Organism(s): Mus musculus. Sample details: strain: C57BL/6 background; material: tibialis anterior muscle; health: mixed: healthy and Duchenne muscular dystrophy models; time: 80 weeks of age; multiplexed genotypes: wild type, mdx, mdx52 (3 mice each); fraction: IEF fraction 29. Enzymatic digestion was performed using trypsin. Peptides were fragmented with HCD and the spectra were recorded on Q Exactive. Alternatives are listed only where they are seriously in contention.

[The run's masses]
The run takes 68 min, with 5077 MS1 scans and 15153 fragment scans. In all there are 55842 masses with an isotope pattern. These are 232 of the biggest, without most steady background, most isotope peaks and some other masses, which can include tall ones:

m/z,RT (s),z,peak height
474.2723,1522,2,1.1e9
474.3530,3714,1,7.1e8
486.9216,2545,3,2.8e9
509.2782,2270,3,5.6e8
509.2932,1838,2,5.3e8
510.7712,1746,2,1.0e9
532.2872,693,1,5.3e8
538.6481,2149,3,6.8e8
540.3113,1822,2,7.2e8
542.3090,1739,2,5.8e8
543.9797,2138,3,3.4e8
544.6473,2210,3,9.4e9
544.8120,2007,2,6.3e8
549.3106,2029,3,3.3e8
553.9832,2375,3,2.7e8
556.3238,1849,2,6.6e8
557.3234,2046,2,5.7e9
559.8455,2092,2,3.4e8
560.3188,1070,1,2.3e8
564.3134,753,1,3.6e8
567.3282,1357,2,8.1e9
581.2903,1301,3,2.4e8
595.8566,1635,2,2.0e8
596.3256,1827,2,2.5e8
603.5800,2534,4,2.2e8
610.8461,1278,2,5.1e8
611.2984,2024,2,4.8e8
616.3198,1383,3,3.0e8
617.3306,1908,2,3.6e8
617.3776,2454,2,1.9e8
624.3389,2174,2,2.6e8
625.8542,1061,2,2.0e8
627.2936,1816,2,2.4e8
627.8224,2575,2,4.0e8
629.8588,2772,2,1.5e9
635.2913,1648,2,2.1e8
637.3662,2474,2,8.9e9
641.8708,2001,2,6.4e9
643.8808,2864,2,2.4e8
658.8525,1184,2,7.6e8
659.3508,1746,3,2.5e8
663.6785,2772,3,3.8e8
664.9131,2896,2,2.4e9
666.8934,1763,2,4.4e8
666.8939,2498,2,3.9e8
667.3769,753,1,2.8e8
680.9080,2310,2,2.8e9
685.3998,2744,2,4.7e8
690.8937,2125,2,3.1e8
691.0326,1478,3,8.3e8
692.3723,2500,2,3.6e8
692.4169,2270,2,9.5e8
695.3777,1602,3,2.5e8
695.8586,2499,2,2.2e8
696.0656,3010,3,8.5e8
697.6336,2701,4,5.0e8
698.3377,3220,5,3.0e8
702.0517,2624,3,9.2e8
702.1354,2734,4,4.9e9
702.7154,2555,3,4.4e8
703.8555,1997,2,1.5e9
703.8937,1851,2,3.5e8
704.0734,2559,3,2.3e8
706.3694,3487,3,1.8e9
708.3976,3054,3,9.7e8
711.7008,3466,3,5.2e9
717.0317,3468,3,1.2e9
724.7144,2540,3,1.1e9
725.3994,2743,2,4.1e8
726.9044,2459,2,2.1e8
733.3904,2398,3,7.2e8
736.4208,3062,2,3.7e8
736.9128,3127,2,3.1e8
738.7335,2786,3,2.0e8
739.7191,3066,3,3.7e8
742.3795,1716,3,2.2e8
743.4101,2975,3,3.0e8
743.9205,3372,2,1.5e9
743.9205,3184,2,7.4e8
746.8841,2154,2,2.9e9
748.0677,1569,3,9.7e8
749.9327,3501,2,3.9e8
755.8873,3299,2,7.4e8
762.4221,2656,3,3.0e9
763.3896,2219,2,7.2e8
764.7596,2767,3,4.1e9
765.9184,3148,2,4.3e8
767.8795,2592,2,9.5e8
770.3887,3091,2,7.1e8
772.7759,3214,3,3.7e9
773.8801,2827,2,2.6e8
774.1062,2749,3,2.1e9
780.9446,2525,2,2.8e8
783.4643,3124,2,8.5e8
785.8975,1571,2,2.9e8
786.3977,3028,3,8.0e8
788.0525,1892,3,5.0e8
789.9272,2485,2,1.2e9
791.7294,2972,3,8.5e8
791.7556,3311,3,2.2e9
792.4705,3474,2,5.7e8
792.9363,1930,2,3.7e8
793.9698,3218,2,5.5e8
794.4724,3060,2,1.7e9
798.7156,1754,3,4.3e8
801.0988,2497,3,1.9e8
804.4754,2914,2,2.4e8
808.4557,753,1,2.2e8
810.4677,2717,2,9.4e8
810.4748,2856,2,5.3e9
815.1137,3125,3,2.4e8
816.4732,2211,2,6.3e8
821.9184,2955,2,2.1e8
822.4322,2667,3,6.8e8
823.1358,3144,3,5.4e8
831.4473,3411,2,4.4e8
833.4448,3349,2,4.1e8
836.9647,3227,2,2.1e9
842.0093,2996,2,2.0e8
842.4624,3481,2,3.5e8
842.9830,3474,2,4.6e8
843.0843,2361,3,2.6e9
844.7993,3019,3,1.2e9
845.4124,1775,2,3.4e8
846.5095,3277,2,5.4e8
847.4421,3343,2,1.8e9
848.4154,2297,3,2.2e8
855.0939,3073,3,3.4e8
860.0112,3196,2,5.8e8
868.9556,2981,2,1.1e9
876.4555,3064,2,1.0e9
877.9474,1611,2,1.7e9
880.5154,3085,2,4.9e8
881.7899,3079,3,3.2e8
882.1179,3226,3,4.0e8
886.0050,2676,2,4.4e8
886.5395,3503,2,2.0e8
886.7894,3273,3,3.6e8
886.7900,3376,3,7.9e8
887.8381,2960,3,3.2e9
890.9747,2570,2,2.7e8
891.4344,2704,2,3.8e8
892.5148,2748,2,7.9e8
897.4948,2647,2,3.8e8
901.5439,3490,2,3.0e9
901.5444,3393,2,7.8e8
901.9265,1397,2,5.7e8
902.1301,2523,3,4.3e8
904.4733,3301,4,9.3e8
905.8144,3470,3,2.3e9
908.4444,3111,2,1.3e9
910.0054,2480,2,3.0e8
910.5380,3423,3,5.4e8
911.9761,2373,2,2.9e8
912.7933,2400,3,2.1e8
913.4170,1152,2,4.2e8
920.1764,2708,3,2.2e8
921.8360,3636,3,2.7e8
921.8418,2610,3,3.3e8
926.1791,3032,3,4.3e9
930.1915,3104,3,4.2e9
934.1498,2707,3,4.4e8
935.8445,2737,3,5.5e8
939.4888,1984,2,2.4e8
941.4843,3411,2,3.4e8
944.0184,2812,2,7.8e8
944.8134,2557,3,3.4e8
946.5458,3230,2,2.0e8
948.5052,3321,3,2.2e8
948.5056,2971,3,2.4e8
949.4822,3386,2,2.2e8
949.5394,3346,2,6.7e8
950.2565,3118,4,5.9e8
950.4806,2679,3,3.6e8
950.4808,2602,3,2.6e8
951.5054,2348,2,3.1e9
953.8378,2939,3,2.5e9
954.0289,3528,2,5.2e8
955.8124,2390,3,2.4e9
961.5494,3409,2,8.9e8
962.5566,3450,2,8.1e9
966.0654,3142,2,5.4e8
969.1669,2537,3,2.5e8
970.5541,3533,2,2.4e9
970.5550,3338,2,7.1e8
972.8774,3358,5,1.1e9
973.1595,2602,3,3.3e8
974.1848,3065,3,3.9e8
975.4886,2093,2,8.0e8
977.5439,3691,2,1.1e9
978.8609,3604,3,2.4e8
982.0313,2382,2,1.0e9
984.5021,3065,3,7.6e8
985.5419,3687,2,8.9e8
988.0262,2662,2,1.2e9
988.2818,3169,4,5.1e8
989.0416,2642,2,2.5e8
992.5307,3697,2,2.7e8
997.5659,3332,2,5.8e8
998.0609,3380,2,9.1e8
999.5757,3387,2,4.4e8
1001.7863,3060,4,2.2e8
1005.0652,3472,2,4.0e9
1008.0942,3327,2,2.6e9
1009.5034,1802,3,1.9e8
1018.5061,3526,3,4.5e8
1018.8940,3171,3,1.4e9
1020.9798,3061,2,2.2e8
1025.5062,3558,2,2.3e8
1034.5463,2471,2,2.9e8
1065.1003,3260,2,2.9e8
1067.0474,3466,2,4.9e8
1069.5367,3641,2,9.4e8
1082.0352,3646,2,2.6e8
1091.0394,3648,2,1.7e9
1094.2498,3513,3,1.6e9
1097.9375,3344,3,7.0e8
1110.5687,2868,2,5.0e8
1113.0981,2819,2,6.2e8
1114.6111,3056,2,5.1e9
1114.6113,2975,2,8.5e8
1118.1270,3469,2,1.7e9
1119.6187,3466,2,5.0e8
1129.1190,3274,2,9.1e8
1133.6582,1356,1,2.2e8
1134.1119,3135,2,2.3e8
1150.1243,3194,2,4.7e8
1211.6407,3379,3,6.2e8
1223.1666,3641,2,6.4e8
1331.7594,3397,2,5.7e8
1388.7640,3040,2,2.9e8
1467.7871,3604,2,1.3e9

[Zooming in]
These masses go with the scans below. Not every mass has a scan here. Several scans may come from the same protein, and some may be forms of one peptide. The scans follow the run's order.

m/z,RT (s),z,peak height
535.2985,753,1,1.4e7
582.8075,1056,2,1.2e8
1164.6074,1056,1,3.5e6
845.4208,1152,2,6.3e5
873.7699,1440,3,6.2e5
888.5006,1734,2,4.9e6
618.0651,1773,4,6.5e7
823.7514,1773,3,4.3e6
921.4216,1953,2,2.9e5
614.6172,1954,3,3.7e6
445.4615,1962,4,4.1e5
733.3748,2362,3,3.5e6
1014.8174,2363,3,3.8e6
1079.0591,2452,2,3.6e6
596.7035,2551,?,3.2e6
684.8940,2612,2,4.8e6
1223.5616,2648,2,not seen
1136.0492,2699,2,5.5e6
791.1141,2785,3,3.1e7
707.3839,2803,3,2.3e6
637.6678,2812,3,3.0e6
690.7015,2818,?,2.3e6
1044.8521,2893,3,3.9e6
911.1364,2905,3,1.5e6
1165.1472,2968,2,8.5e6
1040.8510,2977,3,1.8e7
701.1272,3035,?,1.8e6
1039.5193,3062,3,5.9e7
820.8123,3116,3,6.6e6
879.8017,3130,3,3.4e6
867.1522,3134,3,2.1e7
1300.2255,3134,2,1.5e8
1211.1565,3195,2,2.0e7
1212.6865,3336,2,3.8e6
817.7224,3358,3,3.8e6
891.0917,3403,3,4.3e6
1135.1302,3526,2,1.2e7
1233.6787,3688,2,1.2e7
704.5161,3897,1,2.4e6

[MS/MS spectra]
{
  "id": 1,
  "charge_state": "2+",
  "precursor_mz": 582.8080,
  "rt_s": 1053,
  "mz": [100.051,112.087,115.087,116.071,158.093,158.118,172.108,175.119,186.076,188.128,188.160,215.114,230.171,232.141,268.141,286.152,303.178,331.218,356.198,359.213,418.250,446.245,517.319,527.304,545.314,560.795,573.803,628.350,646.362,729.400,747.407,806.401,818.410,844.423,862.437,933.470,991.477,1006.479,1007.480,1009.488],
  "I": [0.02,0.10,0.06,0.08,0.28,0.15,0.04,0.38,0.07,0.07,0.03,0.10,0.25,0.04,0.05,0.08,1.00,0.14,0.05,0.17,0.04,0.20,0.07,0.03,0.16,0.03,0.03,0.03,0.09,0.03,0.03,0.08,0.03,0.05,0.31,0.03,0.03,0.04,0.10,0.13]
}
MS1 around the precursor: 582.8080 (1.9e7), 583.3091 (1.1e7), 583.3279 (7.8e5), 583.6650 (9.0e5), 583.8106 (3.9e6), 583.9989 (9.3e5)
Fragment ions: {"112.087": "R-NH3 immonium", "158.093": "y1-NH3", "175.119": "y1", "215.114": "y2-NH3", "230.171": "intact tag", "232.141": "y2", "286.152": "y3-NH3", "303.178": "y3", "331.218": "a1", "359.213": "b1", "418.250": "a2", "446.245": "b2", "517.319": "a3", "527.304": "b3-H2O", "545.314": "b3", "573.803": "precursor-H2O^2", "628.350": "b4-H2O", "646.362": "b4", "729.400": "b5-H2O", "747.407": "b5", "806.401": "y8", "844.423": "b6-H2O", "862.437": "b6", "933.470": "b7"}
Potential peptides:
1) (tmt)-ESVTTDAGR (confidence 0.99)

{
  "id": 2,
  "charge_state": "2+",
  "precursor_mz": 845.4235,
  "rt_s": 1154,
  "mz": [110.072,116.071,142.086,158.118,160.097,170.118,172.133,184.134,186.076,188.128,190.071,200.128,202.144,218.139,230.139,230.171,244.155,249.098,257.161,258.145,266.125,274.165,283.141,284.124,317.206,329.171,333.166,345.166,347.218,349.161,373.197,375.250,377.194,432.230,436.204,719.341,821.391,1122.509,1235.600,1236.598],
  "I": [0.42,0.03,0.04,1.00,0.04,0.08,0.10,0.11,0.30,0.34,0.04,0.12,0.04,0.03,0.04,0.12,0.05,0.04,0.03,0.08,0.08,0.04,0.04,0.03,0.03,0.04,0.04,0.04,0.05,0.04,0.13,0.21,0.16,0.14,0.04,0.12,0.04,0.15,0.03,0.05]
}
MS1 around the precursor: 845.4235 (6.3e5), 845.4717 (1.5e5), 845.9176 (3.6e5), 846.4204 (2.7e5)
Fragment ions: -
Potential peptides: none found

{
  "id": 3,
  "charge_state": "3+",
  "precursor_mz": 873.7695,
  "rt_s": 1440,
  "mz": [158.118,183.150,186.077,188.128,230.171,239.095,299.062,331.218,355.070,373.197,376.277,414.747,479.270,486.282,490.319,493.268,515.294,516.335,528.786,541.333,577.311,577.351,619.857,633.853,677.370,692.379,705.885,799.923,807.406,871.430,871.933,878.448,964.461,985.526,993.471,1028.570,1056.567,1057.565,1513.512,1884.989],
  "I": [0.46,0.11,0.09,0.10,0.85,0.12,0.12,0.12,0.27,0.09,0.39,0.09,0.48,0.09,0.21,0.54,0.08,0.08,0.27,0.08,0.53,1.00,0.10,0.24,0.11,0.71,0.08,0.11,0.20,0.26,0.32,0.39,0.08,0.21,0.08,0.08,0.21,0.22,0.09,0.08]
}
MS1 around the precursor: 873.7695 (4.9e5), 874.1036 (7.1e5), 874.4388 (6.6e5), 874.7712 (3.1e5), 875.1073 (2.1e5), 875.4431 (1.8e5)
Fragment ions: {"230.171": "intact tag", "331.218": "b1", "376.277": "y1", "490.319": "y2", "493.268": "b7^2", "528.786": "b8^2", "541.333": "b3-NH3", "577.311": "b9^2", "577.351": "y3", "633.853": "b10^2", "677.370": "b11^2", "692.379": "y4", "705.885": "b12^2", "807.406": "y5", "871.430": "b15^2", "871.933": "b15^2 13C", "878.448": "y6", "964.461": "b17^2", "985.526": "b7", "993.471": "y7", "1028.570": "a8", "1056.567": "b8", "1057.565": "b8 13C"}
Potential peptides:
1) (tmt)-TARPNSEAPLSGSEDADDSNK(tmt) (confidence 0.99)

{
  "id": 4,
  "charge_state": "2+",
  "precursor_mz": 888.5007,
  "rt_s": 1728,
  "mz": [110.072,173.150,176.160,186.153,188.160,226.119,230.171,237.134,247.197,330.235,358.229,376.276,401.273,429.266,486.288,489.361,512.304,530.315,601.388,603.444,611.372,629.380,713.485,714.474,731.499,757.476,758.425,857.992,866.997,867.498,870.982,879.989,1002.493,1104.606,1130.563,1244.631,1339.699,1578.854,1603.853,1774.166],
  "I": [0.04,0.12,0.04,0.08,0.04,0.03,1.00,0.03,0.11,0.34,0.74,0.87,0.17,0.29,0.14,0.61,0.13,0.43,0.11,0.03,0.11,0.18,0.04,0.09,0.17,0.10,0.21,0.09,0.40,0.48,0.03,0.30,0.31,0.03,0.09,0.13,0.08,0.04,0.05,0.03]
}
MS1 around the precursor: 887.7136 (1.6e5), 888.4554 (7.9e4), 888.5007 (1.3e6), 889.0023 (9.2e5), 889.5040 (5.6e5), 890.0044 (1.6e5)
Fragment ions: {"230.171": "intact tag", "330.235": "a1", "358.229": "b1", "376.276": "y1", "401.273": "a2", "429.266": "b2", "489.361": "y2", "512.304": "b3-H2O", "530.315": "b3", "601.388": "a4", "611.372": "b4-H2O", "629.380": "b4", "757.476": "y4-NH3", "758.425": "b5", "879.989": "precursor-NH3^2", "1002.493": "b7"}
Potential peptides:
1) (tmt)-QATVEEDQ(deam)RIK(tmt) (confidence 0.90)

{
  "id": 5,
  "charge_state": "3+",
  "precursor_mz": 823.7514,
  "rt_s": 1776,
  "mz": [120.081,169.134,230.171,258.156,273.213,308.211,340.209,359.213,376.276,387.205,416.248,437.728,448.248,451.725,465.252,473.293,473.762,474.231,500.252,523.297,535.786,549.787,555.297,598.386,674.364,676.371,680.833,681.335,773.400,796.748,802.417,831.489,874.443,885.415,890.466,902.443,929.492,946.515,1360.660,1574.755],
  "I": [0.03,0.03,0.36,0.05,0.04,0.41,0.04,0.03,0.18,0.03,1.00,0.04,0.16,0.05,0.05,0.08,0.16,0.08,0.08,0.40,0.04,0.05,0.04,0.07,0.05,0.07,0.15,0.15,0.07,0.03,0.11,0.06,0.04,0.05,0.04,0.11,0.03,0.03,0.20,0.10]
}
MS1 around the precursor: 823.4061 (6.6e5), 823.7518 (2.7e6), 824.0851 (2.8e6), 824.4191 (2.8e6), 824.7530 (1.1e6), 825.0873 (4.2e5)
Fragment ions: {"120.081": "F immonium", "230.171": "intact tag", "308.211": "y3-CH4SO^2", "340.209": "y3^2", "359.213": "b1", "376.276": "y1", "387.205": "b4^2", "416.248": "y5-CH4SO^2", "448.248": "y5^2", "451.725": "b5^2", "500.252": "b6^2", "523.297": "y7-CH4SO^2", "549.787": "b7^2", "555.297": "y7^2", "680.833": "b9^2", "681.335": "b9^2 13C", "773.400": "b4", "802.417": "precursor-CH4SO^3", "831.489": "y5-CH4SO", "874.443": "a5", "885.415": "b5-NH3", "902.443": "b5", "946.515": "y6-CH4SO", "1360.660": "b9", "1574.755": "b11"}
Potential peptides:
1) (tmt)-EREEEPVFDVDSEM(ox)RK(tmt) (confidence 0.99)

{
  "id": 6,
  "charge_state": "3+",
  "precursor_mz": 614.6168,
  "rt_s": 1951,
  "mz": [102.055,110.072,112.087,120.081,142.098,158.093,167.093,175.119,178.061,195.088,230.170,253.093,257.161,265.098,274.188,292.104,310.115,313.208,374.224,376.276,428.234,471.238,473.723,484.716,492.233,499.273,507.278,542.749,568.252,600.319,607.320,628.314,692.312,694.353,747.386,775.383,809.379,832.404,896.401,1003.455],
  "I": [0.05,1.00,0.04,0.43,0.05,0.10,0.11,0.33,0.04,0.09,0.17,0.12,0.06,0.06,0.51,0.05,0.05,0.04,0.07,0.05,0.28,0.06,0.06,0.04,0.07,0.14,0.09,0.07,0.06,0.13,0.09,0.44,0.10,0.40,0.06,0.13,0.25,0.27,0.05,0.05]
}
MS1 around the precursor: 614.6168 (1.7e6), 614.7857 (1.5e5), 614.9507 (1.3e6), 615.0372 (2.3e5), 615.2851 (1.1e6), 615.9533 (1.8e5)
Fragment ions: {"102.055": "E immonium", "110.072": "H immonium", "112.087": "R-NH3 immonium", "120.081": "F immonium", "158.093": "y1-NH3", "167.093": "internal GH-CO", "175.119": "y1", "195.088": "internal GH", "230.170": "intact tag", "253.093": "internal HD", "257.161": "y2-NH3", "274.188": "y2", "310.115": "internal GHD", "428.234": "b2-CH4SO", "473.723": "y8^2", "492.233": "b2", "499.273": "b3-CH4SO", "607.320": "y5", "628.314": "b4-CH4SO", "692.312": "b4", "694.353": "y6", "775.383": "b5-CH4SO", "809.379": "y7", "832.404": "b6-CH4SO", "896.401": "b6", "1003.455": "y9"}
Potential peptides:
1) (tmt)-M(ox)DAEFGHDSGFEVR (confidence 0.99)

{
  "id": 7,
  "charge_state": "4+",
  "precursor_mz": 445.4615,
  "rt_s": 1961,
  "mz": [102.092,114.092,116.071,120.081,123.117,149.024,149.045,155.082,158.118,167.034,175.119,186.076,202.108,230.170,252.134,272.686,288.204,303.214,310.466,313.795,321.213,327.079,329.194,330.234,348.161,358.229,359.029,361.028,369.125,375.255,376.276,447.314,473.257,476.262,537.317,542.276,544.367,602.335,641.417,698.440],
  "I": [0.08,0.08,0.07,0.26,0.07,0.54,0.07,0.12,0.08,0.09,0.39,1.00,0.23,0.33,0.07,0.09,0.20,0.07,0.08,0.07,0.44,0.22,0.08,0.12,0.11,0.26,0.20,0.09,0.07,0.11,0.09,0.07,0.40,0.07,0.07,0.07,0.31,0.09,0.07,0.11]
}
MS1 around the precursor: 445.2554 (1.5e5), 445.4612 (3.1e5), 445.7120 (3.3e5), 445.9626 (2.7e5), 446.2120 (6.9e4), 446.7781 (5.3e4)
Fragment ions: -
Potential peptides: no reliable match

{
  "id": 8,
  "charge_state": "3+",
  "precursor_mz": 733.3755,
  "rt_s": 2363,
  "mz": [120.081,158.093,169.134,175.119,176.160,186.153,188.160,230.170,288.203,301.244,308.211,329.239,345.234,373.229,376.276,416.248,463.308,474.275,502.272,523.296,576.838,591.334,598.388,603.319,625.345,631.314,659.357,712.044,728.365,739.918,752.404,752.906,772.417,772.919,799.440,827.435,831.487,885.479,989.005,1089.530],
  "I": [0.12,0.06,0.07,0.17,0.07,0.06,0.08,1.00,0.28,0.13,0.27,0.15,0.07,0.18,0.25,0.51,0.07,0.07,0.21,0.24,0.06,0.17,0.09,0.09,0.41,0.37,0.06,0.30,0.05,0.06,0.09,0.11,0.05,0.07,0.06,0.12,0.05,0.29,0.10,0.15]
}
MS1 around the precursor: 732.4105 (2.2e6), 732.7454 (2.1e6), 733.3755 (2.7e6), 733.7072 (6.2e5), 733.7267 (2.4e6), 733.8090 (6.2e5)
Relative to scan 5, this peptide measures about 271.13 Da lighter. Recurring here: that scan's y1. Moved by the same mass: scan 5's b4 to 502.272 (b2 here), b5 to 631.314 (b3 here), b9 to 1089.530 (b7 here).
Fragment ions: {"120.081": "F immonium", "230.170": "intact tag", "345.234": "a1", "373.229": "b1", "376.276": "y1", "474.275": "a2", "502.272": "b2", "603.319": "a3", "631.314": "b3", "712.044": "precursor-CH4SO^3", "728.365": "b4", "799.440": "a5", "827.435": "b5", "831.487": "y5-CH4SO", "1089.530": "b7"}
Potential peptides:
1) (tmt)-E(me)EEPVFDVDSEM(ox)RK(tmt) (confidence 0.90)

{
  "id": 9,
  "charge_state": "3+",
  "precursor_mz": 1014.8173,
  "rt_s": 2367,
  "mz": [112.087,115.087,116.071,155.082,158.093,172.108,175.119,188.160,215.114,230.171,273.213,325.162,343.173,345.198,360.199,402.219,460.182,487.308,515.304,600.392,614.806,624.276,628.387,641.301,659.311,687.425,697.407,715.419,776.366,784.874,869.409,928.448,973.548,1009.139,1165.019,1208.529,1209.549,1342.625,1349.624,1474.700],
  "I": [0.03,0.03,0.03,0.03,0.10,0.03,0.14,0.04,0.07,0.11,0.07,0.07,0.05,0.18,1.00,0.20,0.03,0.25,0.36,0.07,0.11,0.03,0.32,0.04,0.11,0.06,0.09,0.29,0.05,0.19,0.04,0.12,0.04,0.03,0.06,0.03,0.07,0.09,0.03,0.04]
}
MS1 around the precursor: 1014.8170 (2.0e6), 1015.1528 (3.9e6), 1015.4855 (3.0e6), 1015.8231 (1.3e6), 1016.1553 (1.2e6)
Fragment ions: {"112.087": "R-NH3 immonium", "155.082": "internal PG", "158.093": "y1-NH3", "175.119": "y1", "215.114": "y2-NH3", "230.171": "intact tag", "343.173": "y4-NH3", "345.198": "b1", "360.199": "y4", "402.219": "b2", "460.182": "internal PGSW(diox)", "487.308": "a3", "515.304": "b3", "600.392": "a4", "614.806": "y13^2", "628.387": "b4", "641.301": "y7-H2O", "659.311": "y7", "687.425": "a5", "697.407": "b5-H2O", "715.419": "b5", "776.366": "y17-NH3^2", "784.874": "y17^2", "928.448": "y10", "1009.139": "precursor-NH3^3", "1349.624": "y28^2", "1474.700": "b12"}
Potential peptides:
1) (tmt)-DGLLSPGSW(diox)NGEPGGEGSRPATPSDGAGR (confidence 0.35)

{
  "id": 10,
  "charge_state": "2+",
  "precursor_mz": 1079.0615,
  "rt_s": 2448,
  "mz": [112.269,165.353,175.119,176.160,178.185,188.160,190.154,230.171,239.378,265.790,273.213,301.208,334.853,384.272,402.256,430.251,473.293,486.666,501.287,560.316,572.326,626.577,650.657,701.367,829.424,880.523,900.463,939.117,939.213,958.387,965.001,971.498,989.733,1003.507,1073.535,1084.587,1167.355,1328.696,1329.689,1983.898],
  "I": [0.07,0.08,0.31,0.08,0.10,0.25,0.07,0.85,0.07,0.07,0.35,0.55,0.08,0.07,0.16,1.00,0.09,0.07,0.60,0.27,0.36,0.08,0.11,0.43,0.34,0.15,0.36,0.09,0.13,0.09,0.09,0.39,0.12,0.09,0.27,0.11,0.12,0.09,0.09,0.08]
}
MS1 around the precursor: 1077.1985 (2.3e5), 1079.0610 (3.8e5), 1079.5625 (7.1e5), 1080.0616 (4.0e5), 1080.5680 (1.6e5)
Fragment ions: {"175.119": "y1", "230.171": "intact tag", "273.213": "a1", "301.208": "b1", "402.256": "a2", "430.251": "b2", "473.293": "a3", "501.287": "b3", "560.316": "y5", "572.326": "b4", "701.367": "b5", "829.424": "b6", "900.463": "b7", "971.498": "b8", "1073.535": "y10", "1084.587": "b9", "1328.696": "y13", "1329.689": "y13 13C"}
Potential peptides:
1) (tmt)-AEAAEQAALAANQESNIAR (confidence 0.99)

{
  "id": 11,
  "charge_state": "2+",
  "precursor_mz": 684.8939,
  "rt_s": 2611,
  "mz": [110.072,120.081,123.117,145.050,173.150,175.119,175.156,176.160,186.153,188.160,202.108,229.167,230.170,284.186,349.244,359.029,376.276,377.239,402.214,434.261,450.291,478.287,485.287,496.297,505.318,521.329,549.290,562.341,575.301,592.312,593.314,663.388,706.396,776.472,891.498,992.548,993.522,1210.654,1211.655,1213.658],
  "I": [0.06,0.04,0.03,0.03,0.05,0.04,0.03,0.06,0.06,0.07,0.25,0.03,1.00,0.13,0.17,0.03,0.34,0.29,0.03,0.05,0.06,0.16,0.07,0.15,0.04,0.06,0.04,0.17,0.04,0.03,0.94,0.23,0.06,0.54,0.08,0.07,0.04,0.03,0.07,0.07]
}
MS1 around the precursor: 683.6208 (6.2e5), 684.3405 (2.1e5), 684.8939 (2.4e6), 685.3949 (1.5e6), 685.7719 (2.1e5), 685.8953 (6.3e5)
Fragment ions: {"120.081": "F immonium", "230.170": "intact tag", "349.244": "a1", "376.276": "y1", "377.239": "b1", "450.291": "a2", "478.287": "b2", "505.318": "y2", "562.341": "y3", "575.301": "b3-H2O", "593.314": "b3", "663.388": "y4", "706.396": "b4", "776.472": "y5", "891.498": "y6", "992.548": "y7"}
Potential peptides:
1) (tmt)-FTN(deam)ITGEK(tmt) (confidence 0.99)

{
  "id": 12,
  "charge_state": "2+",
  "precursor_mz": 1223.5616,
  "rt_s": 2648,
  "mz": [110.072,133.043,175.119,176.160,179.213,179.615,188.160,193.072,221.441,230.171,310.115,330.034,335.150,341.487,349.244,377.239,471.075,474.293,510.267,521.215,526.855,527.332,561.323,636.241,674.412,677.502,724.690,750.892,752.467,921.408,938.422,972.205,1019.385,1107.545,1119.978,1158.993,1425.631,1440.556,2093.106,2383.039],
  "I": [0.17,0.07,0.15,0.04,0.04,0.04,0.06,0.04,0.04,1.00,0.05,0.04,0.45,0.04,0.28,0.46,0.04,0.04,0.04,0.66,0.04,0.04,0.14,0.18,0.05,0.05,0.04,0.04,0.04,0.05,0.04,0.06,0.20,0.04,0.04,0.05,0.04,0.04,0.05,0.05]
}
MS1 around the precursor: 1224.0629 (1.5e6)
Fragment ions: {"110.072": "H immonium", "133.043": "C(cam) immonium", "175.119": "y1", "230.171": "intact tag", "310.115": "internal HGD", "335.150": "y2", "349.244": "a1", "377.239": "b1", "474.293": "b2", "521.215": "y4", "561.323": "b3", "636.241": "y5", "674.412": "b4", "1019.385": "y9"}
Potential peptides:
1) (tmt)-FPSLHGDC(cam)VALPNGDDGEC(cam)R picked at isotope +1 (confidence 0.90)

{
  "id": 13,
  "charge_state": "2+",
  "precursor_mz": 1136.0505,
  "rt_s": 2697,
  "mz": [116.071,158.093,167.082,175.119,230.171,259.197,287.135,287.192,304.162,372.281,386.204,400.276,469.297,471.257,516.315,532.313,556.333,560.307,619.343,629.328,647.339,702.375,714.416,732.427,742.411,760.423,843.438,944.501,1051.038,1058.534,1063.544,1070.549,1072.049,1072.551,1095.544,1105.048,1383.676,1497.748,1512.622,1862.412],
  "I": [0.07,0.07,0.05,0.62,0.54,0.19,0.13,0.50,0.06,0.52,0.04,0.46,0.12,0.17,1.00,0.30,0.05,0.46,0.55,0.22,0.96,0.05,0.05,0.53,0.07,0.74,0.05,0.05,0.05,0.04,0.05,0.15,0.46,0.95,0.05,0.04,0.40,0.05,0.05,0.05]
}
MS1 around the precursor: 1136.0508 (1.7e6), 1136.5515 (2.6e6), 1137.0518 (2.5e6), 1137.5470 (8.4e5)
Fragment ions: {"158.093": "y1-NH3", "175.119": "y1", "230.171": "intact tag", "259.197": "a1", "287.135": "y2-NH3", "287.192": "b1", "304.162": "y2", "372.281": "a2", "386.204": "y3-NH3", "400.276": "b2", "516.315": "y4", "532.313": "a3", "560.307": "b3", "619.343": "a4", "629.328": "b4-H2O", "647.339": "b4", "702.375": "y6", "732.427": "a5", "742.411": "b5-H2O", "760.423": "b5", "944.501": "b7"}
Potential peptides:
1) (tmt)-GLC(cam)SLPSETTM(ox)M(ox)ADIVER (confidence 0.99)

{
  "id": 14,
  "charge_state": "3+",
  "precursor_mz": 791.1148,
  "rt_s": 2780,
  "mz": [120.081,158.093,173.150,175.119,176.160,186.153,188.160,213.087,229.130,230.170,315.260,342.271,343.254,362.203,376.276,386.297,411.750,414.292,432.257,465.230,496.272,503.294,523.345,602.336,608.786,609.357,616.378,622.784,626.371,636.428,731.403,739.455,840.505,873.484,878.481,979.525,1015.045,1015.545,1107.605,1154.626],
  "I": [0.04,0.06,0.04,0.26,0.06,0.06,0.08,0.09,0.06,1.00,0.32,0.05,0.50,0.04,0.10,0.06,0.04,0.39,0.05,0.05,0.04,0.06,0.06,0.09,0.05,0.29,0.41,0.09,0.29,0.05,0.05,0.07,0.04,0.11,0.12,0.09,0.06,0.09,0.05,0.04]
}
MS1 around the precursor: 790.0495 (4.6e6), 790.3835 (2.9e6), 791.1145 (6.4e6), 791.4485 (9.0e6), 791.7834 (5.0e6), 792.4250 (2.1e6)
Fragment ions: {"158.093": "y1-NH3", "175.119": "y1", "213.087": "internal PD", "229.130": "y2-NH3", "230.170": "intact tag", "315.260": "a1", "343.254": "b1", "386.297": "a2", "414.292": "b2", "432.257": "y4", "503.294": "y5", "602.336": "internal DK(tmt)E", "609.357": "y9^2", "616.378": "y6", "626.371": "b4", "731.403": "y7", "739.455": "b5", "840.505": "b6", "873.484": "y14^2", "878.481": "b12^2", "979.525": "y16^2", "1015.045": "y17^2", "1015.545": "y17^2 13C", "1154.626": "b9"}
Potential peptides:
1) (tmt)-IAPDLTAQDK(tmt)EDIASVAR (confidence 0.99)

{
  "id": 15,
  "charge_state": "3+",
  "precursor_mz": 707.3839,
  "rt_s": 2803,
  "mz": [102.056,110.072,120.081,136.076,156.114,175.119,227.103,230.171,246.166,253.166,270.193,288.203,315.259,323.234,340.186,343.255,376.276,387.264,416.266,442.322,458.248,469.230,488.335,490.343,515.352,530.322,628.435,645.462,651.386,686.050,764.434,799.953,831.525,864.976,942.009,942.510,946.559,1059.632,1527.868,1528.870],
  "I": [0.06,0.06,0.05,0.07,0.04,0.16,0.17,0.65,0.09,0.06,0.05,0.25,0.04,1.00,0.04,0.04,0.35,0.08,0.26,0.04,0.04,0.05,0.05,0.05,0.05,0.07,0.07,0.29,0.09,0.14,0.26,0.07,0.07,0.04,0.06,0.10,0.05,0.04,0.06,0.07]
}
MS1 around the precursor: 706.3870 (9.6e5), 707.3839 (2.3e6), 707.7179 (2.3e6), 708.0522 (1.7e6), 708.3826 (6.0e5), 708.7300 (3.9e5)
Fragment ions: {"102.056": "E immonium", "227.103": "internal PE", "230.171": "intact tag", "270.193": "internal LR", "323.234": "y3^2", "340.186": "internal PEI", "376.276": "y1", "416.266": "y5^2", "469.230": "internal PEIE", "515.352": "y2-NH3", "530.322": "y7^2", "628.435": "y3-NH3", "645.462": "y3", "651.386": "y9^2", "764.434": "y11^2", "799.953": "y12^2", "831.525": "y5", "946.559": "y6", "1059.632": "y7", "1527.868": "y11", "1528.870": "y11 13C"}
Potential peptides:
1) (tmt)-M(diox)EAPEIELDADLRK(tmt) (confidence 0.90)

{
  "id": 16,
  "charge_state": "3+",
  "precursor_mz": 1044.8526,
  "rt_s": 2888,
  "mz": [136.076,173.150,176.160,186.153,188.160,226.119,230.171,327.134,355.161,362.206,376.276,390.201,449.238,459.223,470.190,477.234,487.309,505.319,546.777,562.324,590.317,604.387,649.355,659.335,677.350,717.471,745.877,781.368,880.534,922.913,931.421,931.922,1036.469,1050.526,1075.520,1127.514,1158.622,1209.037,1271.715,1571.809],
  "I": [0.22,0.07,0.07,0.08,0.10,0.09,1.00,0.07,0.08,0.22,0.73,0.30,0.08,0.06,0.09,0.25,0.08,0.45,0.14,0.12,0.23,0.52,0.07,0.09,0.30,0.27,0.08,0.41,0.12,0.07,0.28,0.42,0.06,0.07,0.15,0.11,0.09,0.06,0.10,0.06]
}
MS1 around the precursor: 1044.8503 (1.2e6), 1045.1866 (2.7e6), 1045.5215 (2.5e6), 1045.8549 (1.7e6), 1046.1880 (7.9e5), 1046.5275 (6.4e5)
Fragment ions: {"136.076": "Y immonium", "226.119": "internal PQ", "230.171": "intact tag", "327.134": "internal YY", "355.161": "internal PQE", "362.206": "a1", "376.276": "y1", "390.201": "b1", "449.238": "a2", "459.223": "b2-H2O", "470.190": "internal PQED", "477.234": "b2", "487.309": "y2-H2O", "505.319": "y2", "546.777": "b7^2", "562.324": "a3", "590.317": "b3", "604.387": "y3", "649.355": "a4", "659.335": "b9^2", "677.350": "b4", "717.471": "y4", "781.368": "b11^2", "880.534": "y5", "922.913": "b15-NH3^2", "931.421": "b15^2", "931.922": "b15^2 13C", "1036.469": "b17-H2O^2", "1075.520": "b7-NH3", "1158.622": "y7", "1271.715": "y8", "1571.809": "y12"}
Potential peptides:
1) (tmt)-C(cam)SLSW(ox)GRPQEDGGADIDYYIVEK(tmt) (confidence 0.70)

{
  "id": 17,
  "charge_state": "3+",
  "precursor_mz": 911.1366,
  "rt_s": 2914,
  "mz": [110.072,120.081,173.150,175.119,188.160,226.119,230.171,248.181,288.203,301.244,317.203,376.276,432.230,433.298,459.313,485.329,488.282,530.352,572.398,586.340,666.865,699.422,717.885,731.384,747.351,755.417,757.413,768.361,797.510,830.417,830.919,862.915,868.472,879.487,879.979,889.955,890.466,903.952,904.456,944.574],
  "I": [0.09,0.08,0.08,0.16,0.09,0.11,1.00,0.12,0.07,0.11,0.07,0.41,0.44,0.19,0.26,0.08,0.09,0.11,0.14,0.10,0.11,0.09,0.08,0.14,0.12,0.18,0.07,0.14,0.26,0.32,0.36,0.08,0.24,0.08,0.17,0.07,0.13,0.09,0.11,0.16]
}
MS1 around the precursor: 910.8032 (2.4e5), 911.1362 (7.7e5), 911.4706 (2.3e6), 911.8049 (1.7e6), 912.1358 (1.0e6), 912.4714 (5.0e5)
Fragment ions: {"120.081": "F immonium", "230.171": "intact tag", "317.203": "b1", "376.276": "y1", "432.230": "b2", "459.313": "y2-CH4SO", "572.398": "y3-CH4SO", "666.865": "b7^2", "731.384": "b8^2", "747.351": "b4", "797.510": "y5-CH4SO", "944.574": "y6-CH4SO"}
Potential peptides:
1) (tmt)-SDWEVK(tmt)EEM(ox)DFPQLM(ox)K(tmt) (confidence 0.90)

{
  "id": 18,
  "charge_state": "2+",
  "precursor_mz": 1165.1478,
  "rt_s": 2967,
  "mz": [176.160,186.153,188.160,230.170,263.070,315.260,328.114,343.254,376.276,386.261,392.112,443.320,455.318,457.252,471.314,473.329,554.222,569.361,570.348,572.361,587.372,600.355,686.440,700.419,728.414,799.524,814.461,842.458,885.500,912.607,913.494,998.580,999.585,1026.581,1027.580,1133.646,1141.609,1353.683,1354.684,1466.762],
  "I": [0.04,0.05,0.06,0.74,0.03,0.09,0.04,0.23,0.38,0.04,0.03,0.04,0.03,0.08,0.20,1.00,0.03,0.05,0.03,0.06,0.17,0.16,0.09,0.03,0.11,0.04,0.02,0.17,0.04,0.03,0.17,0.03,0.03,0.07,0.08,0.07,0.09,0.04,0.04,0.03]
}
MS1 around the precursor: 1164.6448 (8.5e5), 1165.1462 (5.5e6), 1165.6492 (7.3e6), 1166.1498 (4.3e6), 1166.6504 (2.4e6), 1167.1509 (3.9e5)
Fragment ions: {"230.170": "intact tag", "263.070": "internal DM(ox)", "315.260": "a1", "343.254": "b1", "376.276": "y1", "392.112": "internal DM(ox)E", "443.320": "a2", "455.318": "y2-H2O", "471.314": "b2", "473.329": "y2", "569.361": "y3-H2O", "570.348": "y3-NH3", "572.361": "a3", "587.372": "y3", "600.355": "b3", "686.440": "y4", "700.419": "a4", "728.414": "b4", "799.524": "y5", "814.461": "a5", "842.458": "b5", "885.500": "a6", "912.607": "y6", "913.494": "b6", "998.580": "a7", "999.585": "a7 13C", "1026.581": "b7", "1027.580": "b7 13C", "1141.609": "b8", "1353.683": "b10-CH4SO", "1354.684": "b10-CH4SO 13C", "1466.762": "b11-CH4SO"}
Potential peptides:
1) (tmt)-LQEQNAIDM(ox)EIIVNPK(tmt) (confidence 0.99)

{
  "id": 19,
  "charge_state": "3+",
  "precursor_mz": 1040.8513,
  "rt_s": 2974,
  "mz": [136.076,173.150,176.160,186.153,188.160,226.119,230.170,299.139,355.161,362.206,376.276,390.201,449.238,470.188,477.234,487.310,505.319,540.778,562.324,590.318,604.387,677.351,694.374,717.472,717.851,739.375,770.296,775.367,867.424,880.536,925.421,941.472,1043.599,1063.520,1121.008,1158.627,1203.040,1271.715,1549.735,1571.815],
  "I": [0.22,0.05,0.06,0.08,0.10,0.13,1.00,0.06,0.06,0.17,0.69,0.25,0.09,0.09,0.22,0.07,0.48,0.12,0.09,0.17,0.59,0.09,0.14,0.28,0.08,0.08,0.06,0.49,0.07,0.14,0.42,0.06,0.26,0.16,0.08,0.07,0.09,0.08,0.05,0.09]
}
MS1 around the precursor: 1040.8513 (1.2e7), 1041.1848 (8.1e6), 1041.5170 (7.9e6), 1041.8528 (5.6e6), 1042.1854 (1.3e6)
Fragment ions: {"136.076": "Y immonium", "226.119": "internal PQ", "230.170": "intact tag", "355.161": "internal PQE", "362.206": "a1", "376.276": "y1", "390.201": "b1", "449.238": "a2", "470.188": "internal PQED", "477.234": "b2", "487.310": "y2-H2O", "505.319": "y2", "540.778": "b7^2", "562.324": "a3", "590.318": "b3", "604.387": "y3", "677.351": "b4", "717.472": "y4", "717.851": "b10^2", "775.367": "b11^2", "867.424": "b5", "880.536": "y5", "925.421": "b15^2", "1043.599": "y6", "1063.520": "b7-NH3", "1121.008": "b18^2", "1158.627": "y7", "1271.715": "y8", "1549.735": "b11", "1571.815": "y12"}
Potential peptides:
1) (tmt)-C(cam)SLSW(kyn)GRPQEDGGADIDYYIVEK(tmt) (confidence 0.90)

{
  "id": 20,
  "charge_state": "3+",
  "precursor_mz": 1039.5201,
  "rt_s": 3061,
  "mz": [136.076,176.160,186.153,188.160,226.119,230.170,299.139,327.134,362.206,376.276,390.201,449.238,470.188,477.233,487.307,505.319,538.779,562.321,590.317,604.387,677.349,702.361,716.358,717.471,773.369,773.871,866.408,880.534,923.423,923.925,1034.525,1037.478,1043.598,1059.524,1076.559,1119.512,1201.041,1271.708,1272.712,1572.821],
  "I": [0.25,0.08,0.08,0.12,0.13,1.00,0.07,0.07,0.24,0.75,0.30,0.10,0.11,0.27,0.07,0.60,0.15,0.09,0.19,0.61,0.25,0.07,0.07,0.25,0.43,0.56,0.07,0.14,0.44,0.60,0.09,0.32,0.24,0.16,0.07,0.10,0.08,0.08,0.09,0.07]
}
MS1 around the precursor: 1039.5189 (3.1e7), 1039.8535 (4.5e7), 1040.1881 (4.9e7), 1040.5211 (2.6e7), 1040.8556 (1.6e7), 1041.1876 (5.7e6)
Compared with scan 19, this peptide measures about 3.99 Da lighter. Shared peaks include that scan's b4, y1, y2, y3, y4, y5, y6 and y8. Shifted by that mass, divided by the ion's charge: scan 19's b7^2 to 538.779, b11^2 to 773.369, b15^2 to 923.423.
Fragment ions: {"136.076": "Y immonium", "226.119": "internal PQ", "230.170": "intact tag", "299.139": "internal YY-CO", "327.134": "internal YY", "362.206": "a1", "376.276": "y1", "390.201": "b1", "449.238": "a2", "470.188": "internal PQED", "477.233": "b2", "487.307": "y2-H2O", "505.319": "y2", "538.779": "b7^2", "562.321": "a3", "590.317": "b3", "604.387": "y3", "677.349": "b4", "717.471": "y4", "773.369": "b11^2", "773.871": "b11^2 13C", "880.534": "y5", "923.423": "b15^2", "923.925": "b15^2 13C", "1037.478": "b17^2", "1043.598": "y6", "1059.524": "b7-NH3", "1076.559": "b7", "1271.708": "y8", "1272.712": "y8 13C"}
Potential peptides:
1) (tmt)-C(cam)SLSWGRPQEDGGADIDYYIVEK(tmt) (confidence 0.99)

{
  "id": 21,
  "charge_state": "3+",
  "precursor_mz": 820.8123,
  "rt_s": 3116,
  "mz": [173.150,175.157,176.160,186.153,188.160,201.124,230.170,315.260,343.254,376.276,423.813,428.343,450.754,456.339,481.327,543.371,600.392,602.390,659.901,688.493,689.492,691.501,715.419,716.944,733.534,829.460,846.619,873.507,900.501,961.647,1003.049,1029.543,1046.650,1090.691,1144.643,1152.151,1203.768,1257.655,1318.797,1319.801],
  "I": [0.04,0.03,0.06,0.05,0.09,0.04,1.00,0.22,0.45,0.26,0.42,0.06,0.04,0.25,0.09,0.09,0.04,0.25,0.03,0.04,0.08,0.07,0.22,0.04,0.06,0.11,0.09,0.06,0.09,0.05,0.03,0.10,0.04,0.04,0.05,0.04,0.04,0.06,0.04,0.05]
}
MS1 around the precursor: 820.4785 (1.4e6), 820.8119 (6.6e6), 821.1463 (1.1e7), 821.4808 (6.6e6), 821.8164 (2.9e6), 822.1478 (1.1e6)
Fragment ions: {"201.124": "internal IS", "230.170": "intact tag", "315.260": "a1", "343.254": "b1", "376.276": "y1", "423.813": "y3^2", "428.343": "a2", "456.339": "b2", "481.327": "y4^2", "543.371": "b3", "600.392": "b4", "602.390": "y6^2", "659.901": "y7^2", "715.419": "b5", "733.534": "y2", "829.460": "b6", "846.619": "y3", "873.507": "y11^2", "900.501": "b7", "961.647": "y4", "1003.049": "y14^2", "1029.543": "b8", "1090.691": "y5", "1203.768": "y6", "1257.655": "b10", "1318.797": "y7", "1319.801": "y7 13C"}
Potential peptides:
1) (tmt)-LISGDNAEIDLEDLK(tmt)K(tmt) (confidence 0.99)

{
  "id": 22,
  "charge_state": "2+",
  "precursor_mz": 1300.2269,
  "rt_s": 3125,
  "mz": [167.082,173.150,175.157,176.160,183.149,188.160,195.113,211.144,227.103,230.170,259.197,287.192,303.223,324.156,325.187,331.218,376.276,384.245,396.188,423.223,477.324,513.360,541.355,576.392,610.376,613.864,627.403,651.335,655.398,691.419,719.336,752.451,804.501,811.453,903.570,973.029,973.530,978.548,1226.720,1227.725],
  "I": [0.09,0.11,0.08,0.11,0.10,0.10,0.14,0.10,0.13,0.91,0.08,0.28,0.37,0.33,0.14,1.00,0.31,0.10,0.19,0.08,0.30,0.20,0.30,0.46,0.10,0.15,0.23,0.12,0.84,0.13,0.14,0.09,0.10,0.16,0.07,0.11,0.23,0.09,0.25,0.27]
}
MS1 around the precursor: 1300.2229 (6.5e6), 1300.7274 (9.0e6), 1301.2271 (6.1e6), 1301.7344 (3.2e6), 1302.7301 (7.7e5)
Fragment ions: {"183.149": "internal PL-CO", "195.113": "internal PP", "211.144": "internal PL", "227.103": "internal PE", "230.170": "intact tag", "303.223": "a1", "324.156": "internal PPE", "325.187": "internal PLN", "331.218": "b1", "376.276": "y1", "396.188": "internal PPSN", "423.223": "internal PPEV", "477.324": "y2", "513.360": "a3", "541.355": "b3", "576.392": "y3", "627.403": "a4", "651.335": "internal PPEVLD", "655.398": "b4", "691.419": "y4", "752.451": "b5", "804.501": "y5", "811.453": "y13^2", "903.570": "y6", "973.029": "y16^2", "973.530": "y16^2 13C", "978.548": "b7", "1226.720": "y9", "1227.725": "y9 13C"}
Potential peptides:
1) (tmt)-TPLNPPEPPSNPPEVLDVTK(tmt) (confidence 0.99)

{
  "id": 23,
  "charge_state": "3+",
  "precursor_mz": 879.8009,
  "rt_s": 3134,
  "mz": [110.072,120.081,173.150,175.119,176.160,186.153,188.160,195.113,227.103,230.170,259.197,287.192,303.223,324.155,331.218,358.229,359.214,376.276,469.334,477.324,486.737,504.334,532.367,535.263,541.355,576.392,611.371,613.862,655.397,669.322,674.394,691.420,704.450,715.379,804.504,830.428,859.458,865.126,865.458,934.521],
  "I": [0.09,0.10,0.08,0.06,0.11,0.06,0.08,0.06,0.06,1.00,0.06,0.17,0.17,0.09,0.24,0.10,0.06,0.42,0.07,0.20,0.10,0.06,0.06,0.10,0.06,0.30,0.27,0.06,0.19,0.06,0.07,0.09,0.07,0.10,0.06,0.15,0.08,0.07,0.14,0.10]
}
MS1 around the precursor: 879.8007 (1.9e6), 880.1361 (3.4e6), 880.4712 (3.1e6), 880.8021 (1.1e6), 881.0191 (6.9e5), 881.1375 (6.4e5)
Fragment ions: {"230.170": "intact tag", "303.223": "a1", "324.155": "internal PPE", "331.218": "b1", "376.276": "y1", "477.324": "y2", "541.355": "b3", "576.392": "y3", "655.397": "b4", "674.394": "y4-NH3", "691.420": "y4", "804.504": "y5", "830.428": "y13^2"}
Potential peptides:
1) (tmt)-TPLNPPEPPSNPPEVLDVTK(tmt) with a calcium ion in place of two protons (+37.947 Da) (unlocalised) (confidence 0.40)

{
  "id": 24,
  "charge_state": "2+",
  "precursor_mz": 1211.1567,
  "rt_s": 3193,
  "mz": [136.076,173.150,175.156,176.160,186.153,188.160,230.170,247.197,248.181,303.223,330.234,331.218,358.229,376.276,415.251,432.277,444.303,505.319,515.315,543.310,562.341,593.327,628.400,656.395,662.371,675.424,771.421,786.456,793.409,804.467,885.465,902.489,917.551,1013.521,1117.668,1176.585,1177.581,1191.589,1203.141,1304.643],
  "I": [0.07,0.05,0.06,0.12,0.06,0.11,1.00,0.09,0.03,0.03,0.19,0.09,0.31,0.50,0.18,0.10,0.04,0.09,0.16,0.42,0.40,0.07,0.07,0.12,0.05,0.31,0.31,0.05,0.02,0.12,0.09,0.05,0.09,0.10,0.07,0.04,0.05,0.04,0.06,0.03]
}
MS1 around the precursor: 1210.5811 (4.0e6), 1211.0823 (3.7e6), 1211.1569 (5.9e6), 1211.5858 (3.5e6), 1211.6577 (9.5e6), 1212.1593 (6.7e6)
Fragment ions: {"136.076": "Y immonium", "230.170": "intact tag", "330.234": "a1", "358.229": "b1", "376.276": "y1", "415.251": "b2", "505.319": "y2", "515.315": "a3", "543.310": "b3", "562.341": "y3", "628.400": "a4", "656.395": "b4", "675.424": "y4", "771.421": "b5", "786.456": "y5-H2O", "804.467": "y5", "885.465": "b6", "917.551": "y6", "1013.521": "b7", "1117.668": "y8", "1176.585": "b8", "1177.581": "b8 13C", "1304.643": "b9"}
Potential peptides:
1) (tmt)-QGQIDNQYQSLLELGEK(tmt) (confidence 0.99)

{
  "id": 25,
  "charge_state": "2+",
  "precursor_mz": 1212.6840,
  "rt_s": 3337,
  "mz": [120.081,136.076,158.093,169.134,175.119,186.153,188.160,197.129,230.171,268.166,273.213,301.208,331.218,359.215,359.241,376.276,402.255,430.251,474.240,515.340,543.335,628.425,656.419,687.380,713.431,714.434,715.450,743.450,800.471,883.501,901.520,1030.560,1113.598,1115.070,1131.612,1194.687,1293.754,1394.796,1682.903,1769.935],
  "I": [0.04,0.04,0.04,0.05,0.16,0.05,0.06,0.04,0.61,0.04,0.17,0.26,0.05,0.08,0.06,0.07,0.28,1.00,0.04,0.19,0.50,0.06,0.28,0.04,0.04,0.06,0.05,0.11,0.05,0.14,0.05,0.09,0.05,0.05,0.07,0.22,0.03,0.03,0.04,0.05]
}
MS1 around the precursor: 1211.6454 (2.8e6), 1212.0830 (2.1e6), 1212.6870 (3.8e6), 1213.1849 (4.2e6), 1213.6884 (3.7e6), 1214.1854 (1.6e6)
Fragment ions: {"158.093": "y1-NH3", "169.134": "internal VP-CO", "175.119": "y1", "197.129": "internal VP", "230.171": "intact tag", "268.166": "internal PVA", "273.213": "a1", "301.208": "b1", "359.241": "y3", "402.255": "a2", "430.251": "b2", "515.340": "a3", "543.335": "b3", "628.425": "a4", "656.419": "b4", "687.380": "y6", "743.450": "b5", "800.471": "b6", "883.501": "y8", "901.520": "b7", "1030.560": "b8", "1113.598": "b9-H2O", "1131.612": "b9", "1194.687": "y11", "1293.754": "y12", "1394.796": "y13"}
Potential peptides:
1) (tmt)-AEILSGTETVPLTPVAQEALR (confidence 0.99)

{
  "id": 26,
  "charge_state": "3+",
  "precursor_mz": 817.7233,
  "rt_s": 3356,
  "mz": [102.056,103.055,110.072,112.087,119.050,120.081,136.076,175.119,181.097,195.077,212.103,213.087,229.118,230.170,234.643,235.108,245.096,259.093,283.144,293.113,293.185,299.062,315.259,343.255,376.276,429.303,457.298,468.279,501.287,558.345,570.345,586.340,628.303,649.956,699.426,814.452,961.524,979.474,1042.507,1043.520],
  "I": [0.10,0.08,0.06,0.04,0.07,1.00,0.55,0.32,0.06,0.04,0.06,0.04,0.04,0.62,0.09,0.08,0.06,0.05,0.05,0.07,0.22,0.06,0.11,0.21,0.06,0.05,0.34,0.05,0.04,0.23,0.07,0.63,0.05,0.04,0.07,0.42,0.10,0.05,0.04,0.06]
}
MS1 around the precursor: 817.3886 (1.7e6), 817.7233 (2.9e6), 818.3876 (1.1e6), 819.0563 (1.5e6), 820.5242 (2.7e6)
Fragment ions: -
Potential peptides: none found

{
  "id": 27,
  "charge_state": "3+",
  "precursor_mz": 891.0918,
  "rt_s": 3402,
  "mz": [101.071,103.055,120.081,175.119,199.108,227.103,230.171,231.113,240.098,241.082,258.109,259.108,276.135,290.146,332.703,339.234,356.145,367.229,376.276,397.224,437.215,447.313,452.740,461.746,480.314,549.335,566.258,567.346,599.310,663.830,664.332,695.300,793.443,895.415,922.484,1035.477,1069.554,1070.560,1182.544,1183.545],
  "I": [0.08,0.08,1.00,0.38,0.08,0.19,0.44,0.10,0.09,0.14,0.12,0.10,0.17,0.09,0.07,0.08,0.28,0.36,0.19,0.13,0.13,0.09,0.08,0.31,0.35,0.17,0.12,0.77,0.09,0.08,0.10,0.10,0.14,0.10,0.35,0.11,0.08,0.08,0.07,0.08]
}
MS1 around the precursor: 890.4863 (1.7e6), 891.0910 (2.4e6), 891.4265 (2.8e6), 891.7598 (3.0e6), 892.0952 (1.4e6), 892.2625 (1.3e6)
Fragment ions: {"101.071": "Q immonium", "120.081": "F immonium", "175.119": "y1", "199.108": "internal PE-CO", "227.103": "internal PE", "230.171": "intact tag", "240.098": "internal QE-H2O", "258.109": "internal QE", "276.135": "internal FQ", "290.146": "y2", "332.703": "b4^2", "339.234": "a1", "356.145": "internal PEE", "367.229": "b1", "397.224": "b5^2", "437.215": "y3", "452.740": "b6-H2O^2", "461.746": "b6^2", "480.314": "b2", "549.335": "b3-H2O", "566.258": "y4", "567.346": "b3", "599.310": "b8^2", "663.830": "b9^2", "664.332": "b9^2 13C", "695.300": "y5", "793.443": "b5", "895.415": "y7", "922.484": "b6", "1035.477": "y9-CH4SO", "1069.554": "b7", "1070.560": "b7 13C", "1182.544": "y10-CH4SO", "1183.545": "y10-CH4SO 13C"}
Potential peptides:
1) (tmt)-HLSPEEFQEVFGM(ox)SIEEFDR (confidence 0.99)

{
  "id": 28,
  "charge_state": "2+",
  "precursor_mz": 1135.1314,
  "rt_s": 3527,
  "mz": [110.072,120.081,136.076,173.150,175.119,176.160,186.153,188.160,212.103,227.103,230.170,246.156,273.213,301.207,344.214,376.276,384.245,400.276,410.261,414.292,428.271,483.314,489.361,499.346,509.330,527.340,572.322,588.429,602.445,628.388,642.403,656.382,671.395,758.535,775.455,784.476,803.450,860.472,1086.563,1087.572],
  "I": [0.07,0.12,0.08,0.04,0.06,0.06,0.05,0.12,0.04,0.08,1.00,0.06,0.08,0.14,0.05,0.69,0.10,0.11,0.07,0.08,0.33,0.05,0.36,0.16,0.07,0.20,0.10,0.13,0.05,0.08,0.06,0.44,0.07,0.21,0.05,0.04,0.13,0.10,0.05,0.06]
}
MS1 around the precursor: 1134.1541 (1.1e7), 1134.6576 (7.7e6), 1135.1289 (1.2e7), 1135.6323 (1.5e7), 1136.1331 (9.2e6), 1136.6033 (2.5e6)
Fragment ions: {"120.081": "F immonium", "136.076": "Y immonium", "227.103": "internal PE", "230.170": "intact tag", "376.276": "y1", "400.276": "a2", "410.261": "b2-H2O", "428.271": "b2", "489.361": "y2", "499.346": "a3", "509.330": "b3-H2O", "527.340": "b3", "588.429": "y3", "628.388": "a4", "656.382": "b4", "758.535": "y5", "775.455": "a5", "803.450": "b5", "860.472": "b6", "1086.563": "b8", "1087.572": "b8 13C"}
Potential peptides:
1) (tmt)-PTVEFGPEYFDGLVIK(tmt) (confidence 0.99)

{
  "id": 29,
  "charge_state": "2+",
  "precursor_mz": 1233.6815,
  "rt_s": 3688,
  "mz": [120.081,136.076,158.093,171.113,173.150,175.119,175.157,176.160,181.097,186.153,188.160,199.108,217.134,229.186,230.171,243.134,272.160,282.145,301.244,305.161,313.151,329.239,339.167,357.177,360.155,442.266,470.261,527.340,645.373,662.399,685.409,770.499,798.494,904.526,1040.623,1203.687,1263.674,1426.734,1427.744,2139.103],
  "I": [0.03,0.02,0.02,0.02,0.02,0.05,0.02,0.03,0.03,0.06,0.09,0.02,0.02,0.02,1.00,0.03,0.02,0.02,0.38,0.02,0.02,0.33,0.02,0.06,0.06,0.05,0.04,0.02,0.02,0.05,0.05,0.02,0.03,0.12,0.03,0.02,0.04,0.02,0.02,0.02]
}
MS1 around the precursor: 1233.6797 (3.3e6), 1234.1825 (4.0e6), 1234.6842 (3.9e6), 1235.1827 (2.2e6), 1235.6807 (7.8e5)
Fragment ions: {"120.081": "F immonium", "136.076": "Y immonium", "158.093": "y1-NH3", "171.113": "internal GI", "175.119": "y1", "181.097": "internal PT-H2O", "199.108": "internal PT", "230.171": "intact tag", "243.134": "internal IE", "272.160": "internal TGI", "301.244": "a1", "305.161": "y2-NH3", "329.239": "b1", "339.167": "internal LEN-H2O", "357.177": "internal LEN", "360.155": "internal PFD", "470.261": "internal LENI", "527.340": "b3", "645.373": "y5-NH3", "662.399": "y5", "685.409": "b5", "770.499": "a6", "798.494": "b6", "904.526": "y7", "1040.623": "b8", "1203.687": "b9", "1263.674": "y10", "1426.734": "y11", "1427.744": "y11 13C"}
Potential peptides:
1) (tmt)-VPTTGIIEYPFDLENIIFR (confidence 0.99)

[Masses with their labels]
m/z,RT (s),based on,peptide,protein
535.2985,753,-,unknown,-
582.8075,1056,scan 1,(tmt)-ESVTTDAGR,Ttn
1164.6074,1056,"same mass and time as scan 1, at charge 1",(tmt)-ESVTTDAGR,Ttn
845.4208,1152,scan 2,unknown,-
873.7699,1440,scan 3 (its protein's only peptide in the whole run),(tmt)-TARPNSEAPLSGSEDADDSNK(tmt),Eif5b (rests on one peptide)
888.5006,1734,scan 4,(tmt)-QATVEEDQ(deam)RIK(tmt),Ttn
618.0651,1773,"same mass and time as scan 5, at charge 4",(tmt)-EREEEPVFDVDSEM(ox)RK(tmt),Ttn
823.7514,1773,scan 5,(tmt)-EREEEPVFDVDSEM(ox)RK(tmt),Ttn
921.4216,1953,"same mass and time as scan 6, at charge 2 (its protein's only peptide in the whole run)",(tmt)-M(ox)DAEFGHDSGFEVR,App (rests on one peptide)
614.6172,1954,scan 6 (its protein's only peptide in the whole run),(tmt)-M(ox)DAEFGHDSGFEVR,App (rests on one peptide)
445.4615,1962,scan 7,unknown,-
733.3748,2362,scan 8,(tmt)-E(me)EEPVFDVDSEM(ox)RK(tmt),Ttn
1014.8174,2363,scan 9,(tmt)-DGLLSPGSW(diox)NGEPGGEGSRPATPSDGAGR (only a guess),"Jph2, if the peptide is right"
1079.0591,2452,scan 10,(tmt)-AEAAEQAALAANQESNIAR,Jph2
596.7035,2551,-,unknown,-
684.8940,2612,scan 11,(tmt)-FTN(deam)ITGEK(tmt),Ttn
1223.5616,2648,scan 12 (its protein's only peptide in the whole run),(tmt)-FPSLHGDC(cam)VALPNGDDGEC(cam)R picked at isotope +1,Kng1 (rests on one peptide)
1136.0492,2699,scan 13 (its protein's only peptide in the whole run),(tmt)-GLC(cam)SLPSETTM(ox)M(ox)ADIVER,Fmo2 (rests on one peptide)
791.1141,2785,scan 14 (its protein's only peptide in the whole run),(tmt)-IAPDLTAQDK(tmt)EDIASVAR,Dhodh (rests on one peptide)
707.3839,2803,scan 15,(tmt)-M(diox)EAPEIELDADLRK(tmt),Ttn
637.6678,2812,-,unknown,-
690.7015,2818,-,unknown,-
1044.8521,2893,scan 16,(tmt)-C(cam)SLSW(ox)GRPQEDGGADIDYYIVEK(tmt) (uncertain),"Ttn, if the peptide is right"
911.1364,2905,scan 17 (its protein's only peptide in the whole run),(tmt)-SDWEVK(tmt)EEM(ox)DFPQLM(ox)K(tmt),Eif3d (rests on one peptide)
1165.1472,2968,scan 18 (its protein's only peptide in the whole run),(tmt)-LQEQNAIDM(ox)EIIVNPK(tmt),Ugp2 (rests on one peptide)
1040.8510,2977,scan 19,(tmt)-C(cam)SLSW(kyn)GRPQEDGGADIDYYIVEK(tmt),Ttn
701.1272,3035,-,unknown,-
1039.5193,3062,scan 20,(tmt)-C(cam)SLSWGRPQEDGGADIDYYIVEK(tmt),Ttn
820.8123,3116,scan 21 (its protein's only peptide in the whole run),(tmt)-LISGDNAEIDLEDLK(tmt)K(tmt),Ube3b (rests on one peptide)
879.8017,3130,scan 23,"(tmt)-TPLNPPEPPSNPPEVLDVTK(tmt), carrying a calcium ion in place of two protons (+37.947 Da) at an undetermined site (only a guess)","Ttn, if the peptide is right"
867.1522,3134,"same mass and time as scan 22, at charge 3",(tmt)-TPLNPPEPPSNPPEVLDVTK(tmt),Ttn
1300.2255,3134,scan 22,(tmt)-TPLNPPEPPSNPPEVLDVTK(tmt),Ttn
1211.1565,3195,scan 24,(tmt)-QGQIDNQYQSLLELGEK(tmt),a variant or close relative of Sptan1
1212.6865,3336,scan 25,(tmt)-AEILSGTETVPLTPVAQEALR,Ttn
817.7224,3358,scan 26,unknown,-
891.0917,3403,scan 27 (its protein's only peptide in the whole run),(tmt)-HLSPEEFQEVFGM(ox)SIEEFDR,Ablim2 (rests on one peptide)
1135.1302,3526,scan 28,(tmt)-PTVEFGPEYFDGLVIK(tmt),Ttn
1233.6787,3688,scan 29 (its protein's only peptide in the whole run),(tmt)-VPTTGIIEYPFDLENIIFR,Gna11 (or a close relative) (rests on one peptide)
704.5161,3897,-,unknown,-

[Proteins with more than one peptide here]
- Scans 1, 4, 5, 8, 11, 15, 19, 20, 22, 25 and 28: 10 peptides of Titin (Ttn, A2ASS6). These scans cover residues 26891-26904, 27689-27711, 27968-27983, 28327-28335, 29745-29760, 29850-29857, 32113-32132, 33704-33724 and 33770-33780 of its 35213 residues. Scans 16 and 23 may belong here too.